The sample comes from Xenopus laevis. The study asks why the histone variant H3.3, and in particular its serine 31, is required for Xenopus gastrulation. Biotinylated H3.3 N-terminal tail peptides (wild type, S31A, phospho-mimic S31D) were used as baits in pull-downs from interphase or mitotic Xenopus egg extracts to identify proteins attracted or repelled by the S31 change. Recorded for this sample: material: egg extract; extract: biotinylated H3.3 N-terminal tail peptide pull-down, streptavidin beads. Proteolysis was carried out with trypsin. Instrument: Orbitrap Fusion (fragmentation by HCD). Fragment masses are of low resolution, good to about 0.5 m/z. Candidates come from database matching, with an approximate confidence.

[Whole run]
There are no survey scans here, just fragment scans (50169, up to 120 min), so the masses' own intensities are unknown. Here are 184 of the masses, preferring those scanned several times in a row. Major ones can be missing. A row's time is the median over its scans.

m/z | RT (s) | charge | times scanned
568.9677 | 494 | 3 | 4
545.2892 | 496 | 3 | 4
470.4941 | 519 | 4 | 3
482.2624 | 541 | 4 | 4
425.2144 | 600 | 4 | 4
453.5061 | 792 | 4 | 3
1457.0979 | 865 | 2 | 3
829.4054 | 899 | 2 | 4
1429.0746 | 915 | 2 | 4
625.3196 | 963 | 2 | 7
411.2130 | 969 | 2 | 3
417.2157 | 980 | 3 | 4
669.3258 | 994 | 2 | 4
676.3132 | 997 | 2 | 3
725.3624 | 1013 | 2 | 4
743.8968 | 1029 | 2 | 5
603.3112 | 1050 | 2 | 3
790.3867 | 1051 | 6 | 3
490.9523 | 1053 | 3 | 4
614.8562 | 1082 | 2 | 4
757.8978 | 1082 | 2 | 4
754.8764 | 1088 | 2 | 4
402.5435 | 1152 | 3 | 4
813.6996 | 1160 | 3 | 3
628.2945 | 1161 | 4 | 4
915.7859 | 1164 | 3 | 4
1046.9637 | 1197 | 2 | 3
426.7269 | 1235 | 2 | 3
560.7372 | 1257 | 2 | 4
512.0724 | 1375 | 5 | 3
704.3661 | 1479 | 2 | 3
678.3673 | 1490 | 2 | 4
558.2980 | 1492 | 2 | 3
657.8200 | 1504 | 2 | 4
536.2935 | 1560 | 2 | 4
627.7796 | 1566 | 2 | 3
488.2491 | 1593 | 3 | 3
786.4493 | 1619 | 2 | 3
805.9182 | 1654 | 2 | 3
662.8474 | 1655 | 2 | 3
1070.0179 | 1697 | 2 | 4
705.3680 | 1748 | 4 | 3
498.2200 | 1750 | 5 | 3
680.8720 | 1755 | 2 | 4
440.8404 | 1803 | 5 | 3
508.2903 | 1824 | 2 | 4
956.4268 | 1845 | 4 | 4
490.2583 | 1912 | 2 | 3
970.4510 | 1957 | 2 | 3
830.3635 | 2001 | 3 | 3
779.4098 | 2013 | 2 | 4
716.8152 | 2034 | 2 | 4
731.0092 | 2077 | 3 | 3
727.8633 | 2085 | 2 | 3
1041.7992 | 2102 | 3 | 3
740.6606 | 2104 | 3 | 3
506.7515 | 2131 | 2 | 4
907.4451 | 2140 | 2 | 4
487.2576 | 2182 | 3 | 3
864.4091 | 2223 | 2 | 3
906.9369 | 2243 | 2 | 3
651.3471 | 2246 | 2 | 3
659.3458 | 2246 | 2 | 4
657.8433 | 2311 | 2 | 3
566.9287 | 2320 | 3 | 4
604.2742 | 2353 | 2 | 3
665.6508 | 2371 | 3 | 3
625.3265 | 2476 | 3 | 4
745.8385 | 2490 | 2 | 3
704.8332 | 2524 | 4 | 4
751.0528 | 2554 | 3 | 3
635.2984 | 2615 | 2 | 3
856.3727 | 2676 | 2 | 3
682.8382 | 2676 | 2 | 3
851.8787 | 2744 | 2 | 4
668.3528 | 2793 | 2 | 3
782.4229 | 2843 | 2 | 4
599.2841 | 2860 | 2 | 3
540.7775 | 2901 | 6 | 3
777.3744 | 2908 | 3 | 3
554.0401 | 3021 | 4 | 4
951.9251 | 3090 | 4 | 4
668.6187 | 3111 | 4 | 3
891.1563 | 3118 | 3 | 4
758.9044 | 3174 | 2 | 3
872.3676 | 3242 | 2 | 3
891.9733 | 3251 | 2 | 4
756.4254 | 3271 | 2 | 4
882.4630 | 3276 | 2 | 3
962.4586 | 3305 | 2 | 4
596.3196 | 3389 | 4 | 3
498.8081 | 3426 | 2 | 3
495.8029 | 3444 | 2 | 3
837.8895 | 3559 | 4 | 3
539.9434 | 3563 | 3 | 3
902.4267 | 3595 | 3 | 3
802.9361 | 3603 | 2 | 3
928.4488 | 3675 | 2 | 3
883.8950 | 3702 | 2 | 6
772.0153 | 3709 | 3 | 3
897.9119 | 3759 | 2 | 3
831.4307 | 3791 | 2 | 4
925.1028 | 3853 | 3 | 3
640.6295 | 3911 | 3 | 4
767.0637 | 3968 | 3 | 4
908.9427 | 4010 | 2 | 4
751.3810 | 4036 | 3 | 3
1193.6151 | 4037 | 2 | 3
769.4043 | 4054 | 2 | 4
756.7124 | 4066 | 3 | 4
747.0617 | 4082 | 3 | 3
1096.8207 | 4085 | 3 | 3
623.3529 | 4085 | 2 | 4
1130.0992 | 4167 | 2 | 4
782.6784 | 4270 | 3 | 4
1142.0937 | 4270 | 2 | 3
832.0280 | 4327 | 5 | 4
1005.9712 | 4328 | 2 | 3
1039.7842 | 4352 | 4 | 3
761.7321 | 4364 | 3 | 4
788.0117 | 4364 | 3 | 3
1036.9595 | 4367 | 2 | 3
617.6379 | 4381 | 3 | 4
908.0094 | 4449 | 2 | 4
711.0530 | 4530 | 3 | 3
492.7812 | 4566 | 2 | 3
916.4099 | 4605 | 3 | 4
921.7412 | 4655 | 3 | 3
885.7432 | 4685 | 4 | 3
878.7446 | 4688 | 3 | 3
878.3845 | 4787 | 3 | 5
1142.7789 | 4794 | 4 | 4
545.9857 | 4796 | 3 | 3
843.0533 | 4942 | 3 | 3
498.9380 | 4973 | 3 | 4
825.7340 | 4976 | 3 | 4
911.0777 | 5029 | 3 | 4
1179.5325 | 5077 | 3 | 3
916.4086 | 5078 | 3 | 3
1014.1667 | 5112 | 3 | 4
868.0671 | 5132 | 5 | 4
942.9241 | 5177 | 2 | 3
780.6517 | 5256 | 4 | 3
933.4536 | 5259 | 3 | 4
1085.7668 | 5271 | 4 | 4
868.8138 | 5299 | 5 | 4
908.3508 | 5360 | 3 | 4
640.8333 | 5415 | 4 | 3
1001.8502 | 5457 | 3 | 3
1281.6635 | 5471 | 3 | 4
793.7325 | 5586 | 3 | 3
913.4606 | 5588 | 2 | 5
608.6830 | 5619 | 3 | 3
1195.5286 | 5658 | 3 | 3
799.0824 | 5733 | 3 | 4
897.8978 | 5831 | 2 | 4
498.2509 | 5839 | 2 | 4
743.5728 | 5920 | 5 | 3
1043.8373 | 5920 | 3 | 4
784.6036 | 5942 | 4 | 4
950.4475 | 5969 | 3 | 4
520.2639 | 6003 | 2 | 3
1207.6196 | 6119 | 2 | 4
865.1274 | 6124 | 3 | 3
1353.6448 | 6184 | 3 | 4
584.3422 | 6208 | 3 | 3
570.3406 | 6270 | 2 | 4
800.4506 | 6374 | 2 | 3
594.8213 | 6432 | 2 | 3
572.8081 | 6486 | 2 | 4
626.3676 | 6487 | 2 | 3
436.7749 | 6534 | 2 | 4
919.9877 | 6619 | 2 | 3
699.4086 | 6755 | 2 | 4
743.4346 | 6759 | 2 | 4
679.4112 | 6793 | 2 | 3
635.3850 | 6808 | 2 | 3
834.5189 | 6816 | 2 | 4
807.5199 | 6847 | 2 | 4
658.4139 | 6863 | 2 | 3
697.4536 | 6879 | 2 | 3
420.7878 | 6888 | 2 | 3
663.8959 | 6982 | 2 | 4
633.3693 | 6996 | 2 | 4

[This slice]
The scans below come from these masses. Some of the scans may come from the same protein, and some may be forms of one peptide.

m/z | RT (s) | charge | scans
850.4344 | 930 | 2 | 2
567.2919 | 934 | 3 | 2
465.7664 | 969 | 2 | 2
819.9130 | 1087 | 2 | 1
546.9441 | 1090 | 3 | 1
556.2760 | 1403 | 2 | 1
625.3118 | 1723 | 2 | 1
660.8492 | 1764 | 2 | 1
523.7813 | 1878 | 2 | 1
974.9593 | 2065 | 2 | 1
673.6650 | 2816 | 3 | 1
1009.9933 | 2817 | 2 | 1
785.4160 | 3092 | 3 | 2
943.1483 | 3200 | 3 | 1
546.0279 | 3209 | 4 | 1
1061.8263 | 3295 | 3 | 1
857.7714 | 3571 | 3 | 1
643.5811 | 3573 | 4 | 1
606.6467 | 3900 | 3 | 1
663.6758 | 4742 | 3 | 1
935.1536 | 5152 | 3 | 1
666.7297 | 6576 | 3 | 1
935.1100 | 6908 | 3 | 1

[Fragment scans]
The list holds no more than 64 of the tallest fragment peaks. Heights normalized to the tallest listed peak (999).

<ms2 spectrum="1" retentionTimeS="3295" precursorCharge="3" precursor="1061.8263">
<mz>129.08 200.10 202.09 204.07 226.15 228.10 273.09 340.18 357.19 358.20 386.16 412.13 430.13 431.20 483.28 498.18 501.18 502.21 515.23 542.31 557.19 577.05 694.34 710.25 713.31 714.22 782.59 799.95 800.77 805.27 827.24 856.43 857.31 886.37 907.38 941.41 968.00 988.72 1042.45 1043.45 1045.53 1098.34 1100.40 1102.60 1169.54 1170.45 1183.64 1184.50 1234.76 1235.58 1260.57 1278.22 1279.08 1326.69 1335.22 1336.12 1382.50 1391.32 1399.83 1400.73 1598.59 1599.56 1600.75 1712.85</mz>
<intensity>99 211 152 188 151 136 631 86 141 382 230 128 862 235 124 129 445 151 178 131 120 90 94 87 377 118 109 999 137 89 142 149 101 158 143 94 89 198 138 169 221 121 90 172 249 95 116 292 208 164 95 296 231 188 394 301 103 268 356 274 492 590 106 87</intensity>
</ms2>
Possible sequences:
1. ASNLENSTYDLYTIPKDTDSQNPDAPEGK - 0.99
Peak assignments: y15++ = 799.95, y4+ = 430.13, b3+ = 273.09, y15+ M+1 = 1599.56, y15+ = 1598.59, y5+ = 501.18, y24++ = 1335.22, a4+ = 358.20, y7+ = 713.31, y25++ = 1399.83, y23++ = 1278.22, y21++ = 1184.50, y4+ M+1 = 431.20, b4+ = 386.16, y22++ = 1234.76, y18++ = 988.72, y2+ = 204.07, b5+ = 515.23, y20++ = 1102.60, y5+ M+1 = 502.21, y16++ = 856.43, y17++ = 907.38, y8+ = 827.24, y7++ = 357.19, y10+ = 1042.45, b5-NH3+ = 498.18, y4-H2O+ = 412.13, y5-H2O+ = 483.28, y7+ M+1 = 714.22, y1-H2O+ = 129.08

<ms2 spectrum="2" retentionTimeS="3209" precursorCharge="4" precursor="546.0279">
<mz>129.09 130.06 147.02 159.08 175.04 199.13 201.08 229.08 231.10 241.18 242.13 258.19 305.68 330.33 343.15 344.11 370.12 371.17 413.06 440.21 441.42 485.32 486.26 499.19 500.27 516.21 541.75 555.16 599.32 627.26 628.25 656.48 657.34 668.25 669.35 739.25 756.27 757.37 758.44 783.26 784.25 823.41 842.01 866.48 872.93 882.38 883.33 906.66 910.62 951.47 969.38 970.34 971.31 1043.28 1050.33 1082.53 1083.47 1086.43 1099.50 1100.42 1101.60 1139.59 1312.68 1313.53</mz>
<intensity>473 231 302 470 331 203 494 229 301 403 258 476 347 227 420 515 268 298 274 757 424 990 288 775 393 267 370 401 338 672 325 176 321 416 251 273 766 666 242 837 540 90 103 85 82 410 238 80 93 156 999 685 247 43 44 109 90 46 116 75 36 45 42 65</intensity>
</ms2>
Possible sequences:
1. TRLQQELDDISVDLDHQR - 0.99
Peak assignments: y8+ = 969.38, y8++ = 485.32, y6+ = 783.26, b4+ = 499.19, b6+ = 756.27, y3+ = 440.21, y8+ M+1 = 970.34, b5+ = 627.26, y6+ M+1 = 784.25, b2+ = 258.19, a3+ = 343.15, y5+ = 668.25, y7+ = 882.38, y4+ = 555.16, y10++ = 599.32, y1+ = 175.04, b5+ M+1 = 628.25, b3+ = 371.17, b6-NH3+ = 739.25, y7+ M+1 = 883.33, y11++ = 656.48, y8-H2O+ = 951.47, b9+ = 1099.50, y9+ = 1082.53, y14++ = 842.01, y9+ M+1 = 1083.47, b9+ M+1 = 1100.42, y11+ = 1312.68

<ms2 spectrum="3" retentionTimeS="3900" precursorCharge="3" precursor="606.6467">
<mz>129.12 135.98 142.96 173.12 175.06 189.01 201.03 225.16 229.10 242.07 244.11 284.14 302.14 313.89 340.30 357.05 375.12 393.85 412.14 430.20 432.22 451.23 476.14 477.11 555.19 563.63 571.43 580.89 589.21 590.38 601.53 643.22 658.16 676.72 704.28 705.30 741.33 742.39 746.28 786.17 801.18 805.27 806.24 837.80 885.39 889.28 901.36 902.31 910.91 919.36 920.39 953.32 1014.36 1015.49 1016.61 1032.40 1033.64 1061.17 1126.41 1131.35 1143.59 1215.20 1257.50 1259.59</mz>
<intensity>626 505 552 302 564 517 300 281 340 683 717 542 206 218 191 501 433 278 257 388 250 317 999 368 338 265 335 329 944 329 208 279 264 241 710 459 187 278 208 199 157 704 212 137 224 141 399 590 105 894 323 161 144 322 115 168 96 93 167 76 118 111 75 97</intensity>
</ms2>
Possible sequences:
1. STLQIDQLNTDLTAER - 0.99
Peak assignments: y4+ = 476.14, y5+ = 589.21, y8+ = 919.36, y6+ = 704.28, y7+ = 805.27, y1+ = 175.06, b2+ = 189.01, y3+ = 375.12, b4+ = 430.20, y4+ M+1 = 477.11, y5+ M+1 = 590.38, y10++ = 580.89, y8+ M+1 = 920.39, b7++ = 393.85, b6+ = 658.16, b4-H2O+ = 412.14, y7+ M+1 = 806.24, b3+ = 302.14, y9+ = 1032.40, y11-H2O+ = 1257.50

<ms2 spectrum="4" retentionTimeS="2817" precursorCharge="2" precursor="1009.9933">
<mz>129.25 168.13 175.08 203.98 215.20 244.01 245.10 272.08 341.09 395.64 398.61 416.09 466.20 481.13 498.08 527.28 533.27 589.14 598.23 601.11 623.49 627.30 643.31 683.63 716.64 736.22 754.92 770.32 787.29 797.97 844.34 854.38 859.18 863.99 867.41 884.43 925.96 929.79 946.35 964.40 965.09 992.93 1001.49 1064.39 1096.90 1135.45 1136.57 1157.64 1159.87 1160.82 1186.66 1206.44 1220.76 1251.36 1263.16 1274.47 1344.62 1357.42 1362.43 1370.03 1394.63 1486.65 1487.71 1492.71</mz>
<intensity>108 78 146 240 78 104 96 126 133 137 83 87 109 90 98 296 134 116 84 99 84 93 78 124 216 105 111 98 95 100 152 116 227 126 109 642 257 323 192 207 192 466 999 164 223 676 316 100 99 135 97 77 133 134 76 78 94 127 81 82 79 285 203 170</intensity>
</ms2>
Possible sequences:
1. LQRELEDATETAEIMNR - 0.90
Peak assignments: y10+ = 1135.45, b7+ = 884.43, y10+ M+1 = 1136.57, b4+ = 527.28, b13+ = 1486.65, b13+ M+1 = 1487.71, y13+ = 1492.71, y9+ = 1064.39, y1+ = 175.08, y4+ = 533.27, y2-NH3+ = 272.08, b7-NH3+ = 867.41

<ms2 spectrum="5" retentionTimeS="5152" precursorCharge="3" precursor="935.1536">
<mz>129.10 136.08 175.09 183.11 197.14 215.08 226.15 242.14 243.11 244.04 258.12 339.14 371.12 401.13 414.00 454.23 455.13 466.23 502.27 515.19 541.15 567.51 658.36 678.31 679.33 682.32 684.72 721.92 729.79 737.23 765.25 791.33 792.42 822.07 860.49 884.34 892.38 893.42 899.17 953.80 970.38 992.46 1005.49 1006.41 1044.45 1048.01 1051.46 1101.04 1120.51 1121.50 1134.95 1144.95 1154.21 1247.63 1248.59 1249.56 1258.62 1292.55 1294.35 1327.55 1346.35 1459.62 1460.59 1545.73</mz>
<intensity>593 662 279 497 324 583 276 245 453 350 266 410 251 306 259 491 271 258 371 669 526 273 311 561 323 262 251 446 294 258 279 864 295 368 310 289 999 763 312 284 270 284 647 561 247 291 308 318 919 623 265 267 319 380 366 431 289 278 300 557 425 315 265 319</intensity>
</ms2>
Possible sequences:
1. IEQDTDTKITISPLQDLTLYNPER - 0.99
Peak assignments: y7+ = 892.38, y9+ = 1120.51, y6+ = 791.33, y4+ = 515.19, imm. Y = 136.08, y8+ = 1005.49, y9+ M+1 = 1121.50, a2+ = 215.08, y5+ = 678.31, b2+ = 243.11, b13++ = 721.92, y10+ = 1248.59, y5+ M+1 = 679.33, y13+ = 1545.73, y18++ = 1051.46, y3+ = 401.13, y6+ M+1 = 792.42, y12++ = 729.79, b11+ = 1258.62, y17-NH3++ or y17-H2O++ = 992.46, y1+ = 175.09, b20++ = 1144.95, y4++ = 258.12, b8++ = 466.23, b3+ = 371.12, b9+ = 1044.45

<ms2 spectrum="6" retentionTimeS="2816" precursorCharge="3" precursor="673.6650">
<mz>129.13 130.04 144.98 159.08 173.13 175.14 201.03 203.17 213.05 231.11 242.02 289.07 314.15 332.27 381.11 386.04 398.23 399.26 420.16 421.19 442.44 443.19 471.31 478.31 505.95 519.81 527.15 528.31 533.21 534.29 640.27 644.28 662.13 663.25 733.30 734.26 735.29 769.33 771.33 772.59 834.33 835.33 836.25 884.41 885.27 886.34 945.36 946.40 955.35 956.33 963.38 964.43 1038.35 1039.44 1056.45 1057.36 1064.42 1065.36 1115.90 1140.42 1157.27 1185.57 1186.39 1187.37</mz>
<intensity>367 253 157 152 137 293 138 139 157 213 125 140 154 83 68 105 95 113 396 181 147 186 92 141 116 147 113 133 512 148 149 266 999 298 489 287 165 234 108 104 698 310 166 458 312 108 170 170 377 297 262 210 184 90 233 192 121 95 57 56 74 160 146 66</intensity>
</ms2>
The same neutral mass as scan 4, at another charge and at about the same time. The peaks in common include that scan's b4+, b7+, y1+, y4+ and y9+.
Possible sequences:
1. LQRELEDATETAEIMNR - 0.99
Peak assignments: y5+ = 662.13, y7+ = 834.33, y4+ = 533.21, y6+ = 733.30, b7+ = 884.41, y3+ = 420.16, b8+ = 955.35, b7+ M+1 = 885.27, y7+ M+1 = 835.33, y5+ M+1 = 663.25, y1+ = 175.14, y6+ M+1 = 734.26, y5-H2O+ or b11++ = 644.28, y8+ = 963.38, b6+ = 769.33, b9+ = 1056.45, b9+ M+1 = 1057.36, y8-NH3+ = 946.40, b10+ = 1185.57, y2++ = 144.98, b5+ = 640.27, y4+ M+1 = 534.29, b9-H2O++ = 519.81, b10+ M+1 = 1186.39, b8++ = 478.31, y2+ = 289.07, b2+ = 242.02, y9+ = 1064.42, b4+ = 527.15, y9+ M+1 = 1065.36, b3+ = 398.23, b3-NH3+ = 381.11

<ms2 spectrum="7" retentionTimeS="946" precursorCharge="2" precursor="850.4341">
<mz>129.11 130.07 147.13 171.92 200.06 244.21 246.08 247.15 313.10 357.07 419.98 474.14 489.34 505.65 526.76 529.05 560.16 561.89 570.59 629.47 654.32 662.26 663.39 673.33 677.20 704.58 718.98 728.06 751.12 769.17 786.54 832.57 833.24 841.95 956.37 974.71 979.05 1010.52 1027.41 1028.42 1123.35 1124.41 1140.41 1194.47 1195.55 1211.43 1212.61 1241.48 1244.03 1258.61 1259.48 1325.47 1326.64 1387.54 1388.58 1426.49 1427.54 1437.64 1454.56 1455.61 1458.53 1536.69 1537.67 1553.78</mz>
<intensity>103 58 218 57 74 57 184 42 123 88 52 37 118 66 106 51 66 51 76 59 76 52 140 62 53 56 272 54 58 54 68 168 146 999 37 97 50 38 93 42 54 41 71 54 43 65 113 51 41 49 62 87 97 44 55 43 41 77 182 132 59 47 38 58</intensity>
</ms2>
Possible sequences:
1. QALEGERNELANEVK - 0.99
Peak assignments: b13-H2O++ = 718.98, y1+ = 147.13, y2+ = 246.08, b13+ = 1454.56, b12++ = 663.39, b13+ M+1 = 1455.61, b3+ = 313.10, y4+ = 489.34, y1-H2O+ = 129.11, b9+ = 1027.41, y3-H2O+ = 357.07, b12+ = 1325.47, b13-NH3+ = 1437.64, b2+ = 200.06, b10+ = 1140.41, y14++ = 786.54, y5+ = 560.16, b11+ = 1211.43, y6+ = 673.33, b11-NH3+ = 1194.47, y11-NH3+ = 1241.48, y11+ = 1258.61, b14-NH3+ = 1536.69, y12+ = 1387.54, b11-NH3+ M+1 = 1195.55, b9+ M+1 = 1028.42, b9-NH3+ = 1010.52, b14-NH3+ M+1 = 1537.67

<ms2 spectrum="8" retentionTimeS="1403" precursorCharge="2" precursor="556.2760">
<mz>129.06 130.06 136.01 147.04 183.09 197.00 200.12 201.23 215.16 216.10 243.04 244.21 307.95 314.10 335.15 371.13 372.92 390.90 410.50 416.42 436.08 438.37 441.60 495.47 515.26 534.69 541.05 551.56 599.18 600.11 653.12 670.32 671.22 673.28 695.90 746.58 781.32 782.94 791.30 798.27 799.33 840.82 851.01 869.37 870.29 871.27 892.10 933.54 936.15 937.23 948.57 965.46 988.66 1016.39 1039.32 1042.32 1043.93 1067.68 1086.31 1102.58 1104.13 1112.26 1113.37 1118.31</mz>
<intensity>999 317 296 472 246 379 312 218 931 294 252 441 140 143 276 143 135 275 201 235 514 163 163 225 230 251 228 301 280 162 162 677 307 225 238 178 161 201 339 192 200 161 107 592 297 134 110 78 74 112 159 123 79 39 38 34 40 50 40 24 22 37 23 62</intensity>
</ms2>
Possible sequences:
1. EIAQAYTGMK - 0.99
Peak assignments: y1-H2O+ = 129.06, a2+ = 215.16, y6+ = 670.32, y8+ = 869.37, y4+ = 436.08, y1+ = 147.04, y6+ M+1 = 671.22, y8+ M+1 = 870.29, imm. Y = 136.01, y5+ = 599.18, y3+ = 335.15, b2+ = 243.04, y7+ = 798.27, y7-NH3+ = 781.32, b3+ = 314.10, b9+ or y9-NH3+ = 965.46

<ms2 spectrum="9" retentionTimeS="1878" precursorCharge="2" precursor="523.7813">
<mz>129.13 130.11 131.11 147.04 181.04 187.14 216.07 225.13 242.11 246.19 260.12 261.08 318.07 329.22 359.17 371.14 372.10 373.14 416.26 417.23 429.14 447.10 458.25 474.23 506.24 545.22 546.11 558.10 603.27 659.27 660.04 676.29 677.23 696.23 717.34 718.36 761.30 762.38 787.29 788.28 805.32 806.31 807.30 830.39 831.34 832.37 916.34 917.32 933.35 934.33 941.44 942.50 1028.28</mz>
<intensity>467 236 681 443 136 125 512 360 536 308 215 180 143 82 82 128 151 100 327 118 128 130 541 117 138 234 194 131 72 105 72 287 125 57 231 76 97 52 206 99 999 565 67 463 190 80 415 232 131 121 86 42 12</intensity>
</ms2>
Possible sequences:
1. LQEMEGIVK - 0.99
Peak assignments: y7+ = 805.32, y7+ M+1 = 806.31, b2+ = 242.11, y1-H2O+ = 129.13, y1+ = 147.04, y8-NH3+ = 916.34, b2-NH3+ = 225.13, y4+ = 416.26, y2+ = 246.19, y6+ = 676.29, y5+ = 545.22, y8-NH3+ M+1 = 917.32, y7-H2O+ = 787.29, y8+ = 933.35, b3+ = 371.14, y6+ M+1 = 677.23, y4+ M+1 = 417.23, y6-NH3+ = 659.27, y3+ = 359.17, a5+ = 603.27

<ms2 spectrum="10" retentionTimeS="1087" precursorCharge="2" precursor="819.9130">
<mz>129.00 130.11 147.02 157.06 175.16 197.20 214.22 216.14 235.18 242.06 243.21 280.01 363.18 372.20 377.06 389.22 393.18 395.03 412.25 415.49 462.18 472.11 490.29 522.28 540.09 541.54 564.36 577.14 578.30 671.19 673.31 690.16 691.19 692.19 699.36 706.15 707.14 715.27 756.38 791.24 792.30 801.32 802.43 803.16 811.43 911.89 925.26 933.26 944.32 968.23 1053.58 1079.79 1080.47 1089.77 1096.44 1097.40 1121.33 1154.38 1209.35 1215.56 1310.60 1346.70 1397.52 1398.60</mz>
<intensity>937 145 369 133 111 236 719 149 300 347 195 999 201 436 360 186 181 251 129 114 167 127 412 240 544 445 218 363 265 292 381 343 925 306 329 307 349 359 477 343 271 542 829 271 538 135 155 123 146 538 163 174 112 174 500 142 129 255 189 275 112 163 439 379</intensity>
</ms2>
Possible sequences:
1. QISTLQSQMTDMKK - 0.99
Peak assignments: y1-H2O+ = 129.00, a2+ = 214.22, y8+ = 968.23, y9+ = 1096.44, y12+ = 1397.52, y12+ M+1 = 1398.60, y1+ = 147.02, b2+ = 242.06, y12++ = 699.36, b6+ = 671.19, b11-H2O+ = 1215.56, y3-NH3+ = 389.22, y9+ M+1 = 1097.40, b4-H2O+ = 412.25, y11+ = 1310.60

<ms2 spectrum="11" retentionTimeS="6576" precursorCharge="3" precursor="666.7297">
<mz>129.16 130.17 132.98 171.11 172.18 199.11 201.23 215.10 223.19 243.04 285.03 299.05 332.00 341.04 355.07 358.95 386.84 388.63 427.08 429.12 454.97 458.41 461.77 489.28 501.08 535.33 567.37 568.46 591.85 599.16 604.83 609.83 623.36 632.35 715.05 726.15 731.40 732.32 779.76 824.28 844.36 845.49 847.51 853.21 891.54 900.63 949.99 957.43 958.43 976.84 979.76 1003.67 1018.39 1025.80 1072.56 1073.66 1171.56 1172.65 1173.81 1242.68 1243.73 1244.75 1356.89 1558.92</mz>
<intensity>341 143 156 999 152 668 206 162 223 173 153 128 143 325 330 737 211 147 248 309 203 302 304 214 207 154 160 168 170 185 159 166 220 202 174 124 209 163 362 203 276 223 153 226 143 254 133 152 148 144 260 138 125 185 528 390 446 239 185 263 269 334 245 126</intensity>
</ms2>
Possible sequences:
1. VVIESDLAVDLLLETLKK - 0.99
Peak assignments: a2+ = 171.11, b2+ = 199.11, y9+ = 1072.56, y10+ = 1171.56, y9+ M+1 = 1073.66, y14++ = 779.76, y1-H2O+ = 129.16, y7+ or y15++ = 844.36, y11+ = 1242.68, y16++ = 900.63, y10+ M+1 = 1172.65, y4+ = 489.28, y6+ = 731.40, b9-H2O++ = 454.97, y8+ = 957.43, y16-H2O++ = 891.54, y17++ = 949.99

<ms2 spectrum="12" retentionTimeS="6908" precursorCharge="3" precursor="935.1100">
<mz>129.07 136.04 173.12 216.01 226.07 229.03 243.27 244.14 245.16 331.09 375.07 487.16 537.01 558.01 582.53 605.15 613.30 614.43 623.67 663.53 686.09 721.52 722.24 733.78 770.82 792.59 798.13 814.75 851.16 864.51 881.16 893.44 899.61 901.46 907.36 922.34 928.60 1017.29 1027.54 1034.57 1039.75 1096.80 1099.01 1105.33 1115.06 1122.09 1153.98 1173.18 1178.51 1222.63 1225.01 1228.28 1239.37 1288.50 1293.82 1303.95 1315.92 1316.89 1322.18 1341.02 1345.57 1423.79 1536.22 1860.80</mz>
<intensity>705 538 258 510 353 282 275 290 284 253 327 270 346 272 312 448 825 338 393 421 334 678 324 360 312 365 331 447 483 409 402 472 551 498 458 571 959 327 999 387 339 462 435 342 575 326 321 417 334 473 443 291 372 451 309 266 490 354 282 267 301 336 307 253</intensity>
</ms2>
Possible sequences: no confident match

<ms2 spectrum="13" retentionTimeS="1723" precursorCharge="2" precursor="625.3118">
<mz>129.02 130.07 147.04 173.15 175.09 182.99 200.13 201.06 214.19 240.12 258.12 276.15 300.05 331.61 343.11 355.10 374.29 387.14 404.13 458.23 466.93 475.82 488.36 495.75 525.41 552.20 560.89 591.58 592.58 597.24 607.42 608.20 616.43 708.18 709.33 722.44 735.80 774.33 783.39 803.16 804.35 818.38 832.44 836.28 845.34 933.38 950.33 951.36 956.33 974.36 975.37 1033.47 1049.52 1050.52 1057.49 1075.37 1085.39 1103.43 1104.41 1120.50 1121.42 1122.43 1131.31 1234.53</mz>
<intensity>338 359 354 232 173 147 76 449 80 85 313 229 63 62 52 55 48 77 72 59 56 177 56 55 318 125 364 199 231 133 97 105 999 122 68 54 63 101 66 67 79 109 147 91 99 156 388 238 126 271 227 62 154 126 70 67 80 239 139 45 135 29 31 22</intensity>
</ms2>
Possible sequences:
1. EAVNQRFEEK - 0.99
Peak assignments: prec-H2O++ = 616.43, b2+ = 201.06, y7+ = 950.33, y9++ = 560.89, y1-NH3+ = 130.07, y1+ = 147.04, y1-H2O+ = 129.02, y8++ = 525.41, y2-H2O+ = 258.12, b8+ = 974.36, b9+ = 1103.43, y7+ M+1 = 951.36, a2+ = 173.15, y2+ = 276.15, y7++ = 475.82, y7-NH3+ = 933.38, y8+ = 1049.52, b2-H2O+ = 182.99, b9+ M+1 = 1104.41, y8+ M+1 = 1050.52, b8-H2O+ = 956.33, y4+ = 552.20, y5+ = 708.18, y6-H2O+ = 818.38, b7+ = 845.34, y6+ = 836.28, b9-H2O+ = 1085.39, y3-H2O+ = 387.14, y5+ M+1 = 709.33, a9+ = 1075.37, b3+ = 300.05, y9+ = 1120.50

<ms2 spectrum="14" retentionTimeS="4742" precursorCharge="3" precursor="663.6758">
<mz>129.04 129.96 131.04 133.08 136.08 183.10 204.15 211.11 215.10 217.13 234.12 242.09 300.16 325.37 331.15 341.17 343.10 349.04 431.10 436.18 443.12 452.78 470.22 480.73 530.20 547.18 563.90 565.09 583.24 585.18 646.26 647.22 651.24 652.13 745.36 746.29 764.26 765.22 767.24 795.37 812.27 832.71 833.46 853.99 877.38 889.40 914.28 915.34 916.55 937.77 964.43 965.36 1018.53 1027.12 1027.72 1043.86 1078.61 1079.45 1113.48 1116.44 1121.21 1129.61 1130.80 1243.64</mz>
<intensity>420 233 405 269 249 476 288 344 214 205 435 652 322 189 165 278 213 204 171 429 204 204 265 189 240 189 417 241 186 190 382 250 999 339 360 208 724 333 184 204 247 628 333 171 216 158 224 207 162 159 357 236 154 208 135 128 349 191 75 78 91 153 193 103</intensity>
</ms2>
Possible sequences:
1. LQVELDNVNSLLSQSDSK - 0.99
Peak assignments: y6+ = 651.24, y7+ = 764.26, b2+ = 242.09, y2+ = 234.12, y4+ = 436.18, y1-H2O+ = 129.04, y12++ = 646.26, y9+ = 964.43, y10+ = 1078.61, y6+ M+1 = 652.13, y7+ M+1 = 765.22, b3+ = 341.17, b4+ = 470.22, y9+ M+1 = 965.36, y8+ = 877.38, y2-NH3+ = 217.13, y3+ = 349.04, b7-NH3+ = 795.37, y10+ M+1 = 1079.45, y5-NH3+ = 547.18, b5+ = 583.24, y3-H2O+ = 331.15

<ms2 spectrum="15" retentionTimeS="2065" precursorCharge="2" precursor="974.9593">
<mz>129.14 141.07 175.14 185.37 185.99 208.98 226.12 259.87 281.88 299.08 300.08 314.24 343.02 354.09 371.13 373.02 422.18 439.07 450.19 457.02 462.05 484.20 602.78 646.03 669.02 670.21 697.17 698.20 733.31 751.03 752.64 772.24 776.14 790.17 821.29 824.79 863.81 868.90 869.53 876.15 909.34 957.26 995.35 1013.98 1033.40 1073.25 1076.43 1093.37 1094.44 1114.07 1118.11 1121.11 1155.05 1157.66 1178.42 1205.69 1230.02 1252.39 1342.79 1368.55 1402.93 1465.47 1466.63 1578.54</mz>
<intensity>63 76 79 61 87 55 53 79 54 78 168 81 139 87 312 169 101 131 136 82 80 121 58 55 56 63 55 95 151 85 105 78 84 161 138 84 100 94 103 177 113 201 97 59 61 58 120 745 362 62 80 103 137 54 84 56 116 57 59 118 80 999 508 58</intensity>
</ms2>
Possible sequences:
1. GQNALPFQPSSSSSSGGGGAR - 0.90
Peak assignments: y16+ = 1465.47, y13+ = 1093.37, y16+ M+1 = 1466.63, y13+ M+1 = 1094.44, b4+ = 371.13, b3+ = 300.08, y17++ = 790.17, y16++ = 733.31, b5+ = 484.20, y13-NH3+ = 1076.43, y15+ = 1368.55, y11+ = 909.34, b2+ = 185.99, b4-NH3+ = 354.09, y1+ = 175.14

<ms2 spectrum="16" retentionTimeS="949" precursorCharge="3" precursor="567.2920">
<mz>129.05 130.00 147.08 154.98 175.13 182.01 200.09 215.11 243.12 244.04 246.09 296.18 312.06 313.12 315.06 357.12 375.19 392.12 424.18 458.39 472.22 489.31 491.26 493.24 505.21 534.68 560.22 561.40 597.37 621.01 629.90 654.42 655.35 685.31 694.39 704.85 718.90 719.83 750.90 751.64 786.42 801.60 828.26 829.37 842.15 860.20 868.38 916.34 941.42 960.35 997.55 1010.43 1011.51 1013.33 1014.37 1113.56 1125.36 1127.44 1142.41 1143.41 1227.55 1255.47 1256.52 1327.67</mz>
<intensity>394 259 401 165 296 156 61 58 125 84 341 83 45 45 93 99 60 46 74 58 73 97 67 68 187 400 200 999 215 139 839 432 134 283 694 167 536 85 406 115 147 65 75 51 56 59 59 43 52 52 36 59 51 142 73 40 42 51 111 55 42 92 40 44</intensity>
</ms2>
The same neutral mass as scan 7, at another charge and at about the same time. Recurring here: that scan's b2+, b3+, y1+, y2+, y4+, y5+ and y14++.
Possible sequences:
1. QALEGERNELANEVK - 0.99
Peak assignments: prec-H2O+++ = 561.40, y11++ = 629.90, y12++ = 694.39, b13-H2O++ = 718.90, b12-H2O++ = 654.42, y13++ = 750.90, y1+ = 147.08, y1-H2O+ = 129.05, y2+ = 246.09, y12-H2O++ = 685.31, b11-H2O++ = 597.37, y5+ = 560.22, b9-H2O++ = 505.21, b2-H2O+ = 182.01, y14++ = 786.42, y11-H2O++ = 621.01, y3-H2O+ = 357.12, y4+ = 489.31, b3-NH3+ = 296.18, b4-H2O+ = 424.18, y4-NH3+ = 472.22, b2+ = 200.09, y3+ = 375.19, b9-NH3+ = 1010.43, b3+ = 313.12, y8+ = 916.34

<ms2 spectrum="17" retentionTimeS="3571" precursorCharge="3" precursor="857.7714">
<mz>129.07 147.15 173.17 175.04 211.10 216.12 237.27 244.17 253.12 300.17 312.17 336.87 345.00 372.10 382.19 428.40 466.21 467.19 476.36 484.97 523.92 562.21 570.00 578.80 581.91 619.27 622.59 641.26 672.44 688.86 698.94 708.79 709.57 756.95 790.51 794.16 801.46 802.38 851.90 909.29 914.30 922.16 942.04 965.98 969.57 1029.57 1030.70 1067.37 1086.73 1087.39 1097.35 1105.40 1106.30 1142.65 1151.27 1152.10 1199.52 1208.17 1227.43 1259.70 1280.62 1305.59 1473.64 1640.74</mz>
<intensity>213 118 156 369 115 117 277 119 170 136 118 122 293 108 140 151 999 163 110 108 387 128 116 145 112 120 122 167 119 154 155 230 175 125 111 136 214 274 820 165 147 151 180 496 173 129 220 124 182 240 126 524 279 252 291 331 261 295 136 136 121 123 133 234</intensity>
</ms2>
Possible sequences:
1. IRELESQIGELQEDLESERAAR - 0.99
Peak assignments: y8++ = 466.21, prec-H2O+++ = 851.90, y17++ = 965.98, y9++ = 523.92, y1+ = 175.04, y4++ = 237.27, y14++ = 802.38, b21++ = 1199.52, y20-H2O++ = 1142.65, y19++ = 1087.39, b14+ = 1640.74, y12++ = 708.79, y18++ = 1030.70, b16++ = 942.04, b8+ = 969.57, b2-NH3+ = 253.12, b5+ = 641.26, b12++ = 698.94, b3-NH3+ = 382.19, y3-NH3+ = 300.17

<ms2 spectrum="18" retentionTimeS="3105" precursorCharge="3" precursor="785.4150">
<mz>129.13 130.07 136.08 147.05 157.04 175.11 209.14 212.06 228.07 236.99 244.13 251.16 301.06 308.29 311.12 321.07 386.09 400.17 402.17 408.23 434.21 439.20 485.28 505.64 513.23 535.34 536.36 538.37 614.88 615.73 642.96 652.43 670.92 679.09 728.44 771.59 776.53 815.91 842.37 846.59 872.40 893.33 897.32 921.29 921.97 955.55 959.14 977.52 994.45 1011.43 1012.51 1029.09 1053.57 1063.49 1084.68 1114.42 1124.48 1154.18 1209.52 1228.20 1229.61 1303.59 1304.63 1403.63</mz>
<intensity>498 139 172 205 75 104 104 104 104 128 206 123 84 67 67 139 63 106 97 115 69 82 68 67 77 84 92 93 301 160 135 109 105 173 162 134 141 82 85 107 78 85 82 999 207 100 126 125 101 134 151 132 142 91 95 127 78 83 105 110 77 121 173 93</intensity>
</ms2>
Possible sequences:
1. VGDQLPNVQVYEGGPGNKVNIR via the M+1 peak - 0.99
Peak assignments: y17++ = 921.29, a2+ = 129.13, a3+ = 244.13, imm. Y = 136.08, y10+ = 1011.43, y18++ = 977.52, y4++ = 251.16, y12+ = 1303.59, y12++ = 652.43, b4+ = 400.17, y1+ = 175.11, y10-NH3+ = 994.45, y3+ = 402.17, y15++ = 815.91, y8+ = 897.32, y16++ = 872.40, b5+ = 513.23, a5+ = 485.28

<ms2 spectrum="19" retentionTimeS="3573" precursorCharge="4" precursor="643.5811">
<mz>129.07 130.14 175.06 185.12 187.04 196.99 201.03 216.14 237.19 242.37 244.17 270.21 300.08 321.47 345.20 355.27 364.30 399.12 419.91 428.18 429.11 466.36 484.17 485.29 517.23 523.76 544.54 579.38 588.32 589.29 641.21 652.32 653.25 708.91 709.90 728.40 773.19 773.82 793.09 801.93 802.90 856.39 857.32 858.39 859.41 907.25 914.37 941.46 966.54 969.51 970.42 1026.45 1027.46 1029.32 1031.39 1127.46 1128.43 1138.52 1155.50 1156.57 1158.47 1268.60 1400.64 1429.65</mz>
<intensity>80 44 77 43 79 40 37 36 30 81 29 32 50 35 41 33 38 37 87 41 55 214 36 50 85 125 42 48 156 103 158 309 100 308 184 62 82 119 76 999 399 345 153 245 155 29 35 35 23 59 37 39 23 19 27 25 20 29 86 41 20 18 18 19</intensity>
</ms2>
Same neutral mass as scan 17, at another charge and at about the same time. Recurring here: scan 17's b5+, b8+, y1+, y4++, y8++, y9++, y12++ and y14++.
Possible sequences:
1. IRELESQIGELQEDLESERAAR - 0.99
Peak assignments: y14++ = 801.93, b7+ = 856.39, y11++ = 652.32, y12++ = 708.91, y15++ = 858.39, y8++ = 466.36, b5+ = 641.21, y10++ = 588.32, b7+ M+1 = 857.32, y9++ = 523.76, y13++ = 773.82, b7-H2O++ = 419.91, b10+ = 1155.50, y1+ = 175.06, b6+ = 728.40, b8+ = 969.51, y3-NH3+ = 300.08, b8++ = 485.29, b10+ M+1 = 1156.57, y6++ = 345.20, b9+ = 1026.45, b8+ M+1 = 970.42, b3+ = 399.12, b2+ = 270.21, y4++ = 237.19, b10-NH3+ = 1138.52, b9+ M+1 = 1027.46, y10-NH3+ = 1158.47, b11+ = 1268.60

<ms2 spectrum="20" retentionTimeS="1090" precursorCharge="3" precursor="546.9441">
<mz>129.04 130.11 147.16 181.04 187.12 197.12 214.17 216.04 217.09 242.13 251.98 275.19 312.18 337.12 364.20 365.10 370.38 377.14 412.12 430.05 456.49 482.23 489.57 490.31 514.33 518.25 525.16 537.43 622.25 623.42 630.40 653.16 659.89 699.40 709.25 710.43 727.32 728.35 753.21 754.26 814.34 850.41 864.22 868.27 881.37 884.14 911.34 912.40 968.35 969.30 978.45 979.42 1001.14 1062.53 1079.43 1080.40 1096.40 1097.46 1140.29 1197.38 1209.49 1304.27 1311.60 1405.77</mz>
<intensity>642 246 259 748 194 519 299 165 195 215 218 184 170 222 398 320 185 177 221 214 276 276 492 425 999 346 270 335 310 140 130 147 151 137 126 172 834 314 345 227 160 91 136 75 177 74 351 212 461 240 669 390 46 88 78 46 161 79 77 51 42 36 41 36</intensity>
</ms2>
The same neutral mass as scan 10, at another charge and at about the same time. Shared peaks include that scan's b2+, y1+, y8+, y9+ and y12++.
Possible sequences:
1. QISTLQSQMTDMKK - 0.99
Peak assignments: y1-H2O+ = 129.04, y8+ = 968.35, y6+ = 753.21, y5+ = 622.25, a2+ = 214.17, b5-H2O+ = 525.16, y1+ = 147.16, y8+ M+1 = 969.30, b4-H2O+ = 412.12, b2+ = 242.13, b4+ = 430.05, y2+ = 275.19, y6++ = 377.14, y7+ = 881.37, y9+ = 1096.40, b6-H2O+ = 653.16, y5+ M+1 = 623.42, y12++ = 699.40, y7-NH3+ = 864.22, y9+ M+1 = 1097.46, y9-NH3+ = 1079.43, b8-H2O+ = 868.27, y9-NH3+ M+1 = 1080.40, y10+ = 1209.49

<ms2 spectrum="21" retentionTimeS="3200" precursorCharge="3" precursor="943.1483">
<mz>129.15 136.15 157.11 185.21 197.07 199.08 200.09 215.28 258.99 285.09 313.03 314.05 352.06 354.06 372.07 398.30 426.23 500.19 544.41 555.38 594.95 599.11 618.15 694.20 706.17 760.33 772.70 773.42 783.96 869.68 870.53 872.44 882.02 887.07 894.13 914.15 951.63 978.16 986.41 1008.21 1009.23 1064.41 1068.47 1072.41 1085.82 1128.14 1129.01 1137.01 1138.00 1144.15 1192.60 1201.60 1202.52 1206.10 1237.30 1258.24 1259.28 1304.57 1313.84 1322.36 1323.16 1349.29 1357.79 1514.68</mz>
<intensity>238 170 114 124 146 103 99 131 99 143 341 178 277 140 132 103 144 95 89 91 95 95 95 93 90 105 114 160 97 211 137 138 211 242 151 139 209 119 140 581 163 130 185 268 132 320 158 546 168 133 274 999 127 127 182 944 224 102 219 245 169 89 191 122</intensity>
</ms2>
Possible sequences:
1. IAQLEEELEEEQGNTELVNDRLKK - 0.99
Peak assignments: y20++ = 1201.60, y21++ = 1258.24, y17++ = 1008.21, y19++ = 1137.01, b3+ = 313.03, y19-H2O++ = 1128.14, y18++ = 1072.41, y22++ = 1322.36, y15++ = 887.07, y1-H2O+ = 129.15, y22+++ = 882.02, y16++ = 951.63, y23++ = 1357.79, y6+ = 773.42, b4+ = 426.23, a3+ = 285.09, y7+ = 872.44, b2+ = 185.21, y13+ = 1514.68, a2+ or b3++ = 157.11, y12++ = 694.20, b5+ = 555.38, y4+ = 544.41

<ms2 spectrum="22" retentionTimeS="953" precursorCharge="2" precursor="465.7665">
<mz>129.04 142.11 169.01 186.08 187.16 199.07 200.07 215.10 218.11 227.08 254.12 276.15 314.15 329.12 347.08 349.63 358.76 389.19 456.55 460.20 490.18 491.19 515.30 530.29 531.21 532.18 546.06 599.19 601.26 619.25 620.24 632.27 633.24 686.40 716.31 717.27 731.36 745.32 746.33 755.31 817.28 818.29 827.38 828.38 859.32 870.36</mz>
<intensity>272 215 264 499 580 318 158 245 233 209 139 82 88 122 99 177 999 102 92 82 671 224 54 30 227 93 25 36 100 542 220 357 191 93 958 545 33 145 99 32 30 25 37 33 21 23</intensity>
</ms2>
Possible sequences:
1. ANITALEAK - 0.99
Peak assignments: b2+ = 186.08, y6+ = 632.27, y1-H2O+ = 129.04, b2-NH3+ = 169.01, y2+ = 218.11, y5+ = 531.21, y6+ M+1 = 633.24, y7+ = 745.32, y3-H2O+ = 329.12, y3+ = 347.08, y5+ M+1 = 532.18, prec-H2O++ = 456.55, y4+ = 460.20, y8+ = 859.32

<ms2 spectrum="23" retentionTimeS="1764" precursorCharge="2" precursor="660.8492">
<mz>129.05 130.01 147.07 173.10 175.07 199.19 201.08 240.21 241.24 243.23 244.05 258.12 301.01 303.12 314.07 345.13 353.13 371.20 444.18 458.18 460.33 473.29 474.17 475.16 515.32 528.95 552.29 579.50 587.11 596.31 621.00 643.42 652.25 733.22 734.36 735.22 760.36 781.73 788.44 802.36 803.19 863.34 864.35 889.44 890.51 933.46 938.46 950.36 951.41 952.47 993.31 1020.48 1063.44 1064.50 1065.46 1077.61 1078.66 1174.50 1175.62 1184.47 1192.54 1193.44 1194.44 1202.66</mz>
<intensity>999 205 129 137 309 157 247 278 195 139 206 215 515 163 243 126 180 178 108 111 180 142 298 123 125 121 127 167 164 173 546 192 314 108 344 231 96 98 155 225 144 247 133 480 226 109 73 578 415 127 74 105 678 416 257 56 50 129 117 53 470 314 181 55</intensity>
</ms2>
Possible sequences:
1. KELSELFGNQR - 0.99
Peak assignments: y9+ = 1063.44, y8+ = 950.36, y10+ = 1192.54, y9+ M+1 = 1064.50, y8+ M+1 = 951.41, y6+ = 734.36, y10+ M+1 = 1193.44, prec-H2O++ = 652.25, y1+ = 175.07, y4+ = 474.17, y7+ = 863.34, b2+ = 258.12, b3-H2O+ = 353.13, b3+ = 371.20, b5+ = 587.11, y2+ = 303.12, y7+ M+1 = 864.35, y10-H2O+ = 1174.50, y4+ M+1 = 475.16, y10-H2O+ M+1 = 1175.62, b4+ = 458.18

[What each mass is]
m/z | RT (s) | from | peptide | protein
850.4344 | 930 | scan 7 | QALEGERNELANEVK | myh9.L
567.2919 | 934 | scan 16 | QALEGERNELANEVK | myh9.L
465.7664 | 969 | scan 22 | ANITALEAK | myh9.L
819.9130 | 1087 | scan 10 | QISTLQSQMTDMKK | myh9.L
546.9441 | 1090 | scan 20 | QISTLQSQMTDMKK | myh9.L
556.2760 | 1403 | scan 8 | EIAQAYTGMK | Unconventional myosin-Va (A0A974D852)
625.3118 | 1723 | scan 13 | EAVNQRFEEK | myh9.L
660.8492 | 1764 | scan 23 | KELSELFGNQR | Peroxiredoxin-5 (A0A974HNH0)
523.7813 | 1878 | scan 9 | LQEMEGIVK | myh9.L
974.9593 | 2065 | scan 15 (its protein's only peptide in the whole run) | GQNALPFQPSSSSSSGGGGAR | dnajb6.L (rests on one peptide)
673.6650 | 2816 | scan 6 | LQRELEDATETAEIMNR | myh9.L
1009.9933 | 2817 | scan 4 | LQRELEDATETAEIMNR | myh9.L
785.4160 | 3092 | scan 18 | VGDQLPNVQVYEGGPGNKVNIR via the M+1 peak | Peroxiredoxin-5 (A0A974HNH0)
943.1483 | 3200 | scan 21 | IAQLEEELEEEQGNTELVNDRLKK | myh9.L
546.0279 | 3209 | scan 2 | TRLQQELDDISVDLDHQR | myh9.L
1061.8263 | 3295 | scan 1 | ASNLENSTYDLYTIPKDTDSQNPDAPEGK | copa.L
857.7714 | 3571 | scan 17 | IRELESQIGELQEDLESERAAR | myh9.L
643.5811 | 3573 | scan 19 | IRELESQIGELQEDLESERAAR | myh9.L
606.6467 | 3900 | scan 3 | STLQIDQLNTDLTAER | myh9.L
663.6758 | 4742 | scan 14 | LQVELDNVNSLLSQSDSK | myh9.L
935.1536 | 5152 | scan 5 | IEQDTDTKITISPLQDLTLYNPER | igf2bp3-a (or a close relative)
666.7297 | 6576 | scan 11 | VVIESDLAVDLLLETLKK | Copper transport protein ATOX1 (A0A974HQK6)
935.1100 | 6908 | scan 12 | no label | -

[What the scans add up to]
- Scans 2, 3, 4, 6, 7, 9, 10, 13, 14, 16, 17, 19, 20, 21 and 22: 11 peptides of Myosin-9 (myh9.L, O93522). These scans cover residues 1106-1127, 1220-1234, 1278-1295, 1358-1371, 1395-1404, 1416-1433, 1731-1770, 1794-1802, 1807-1815 and 1896-1912 of its 1964 residues.
- Scans 18 and 23: 2 peptides of Peroxiredoxin-5 (XELAEV_18022201mg, A0A974HNH0). These scans cover residues 59-80 and 169-179 of its 216 residues.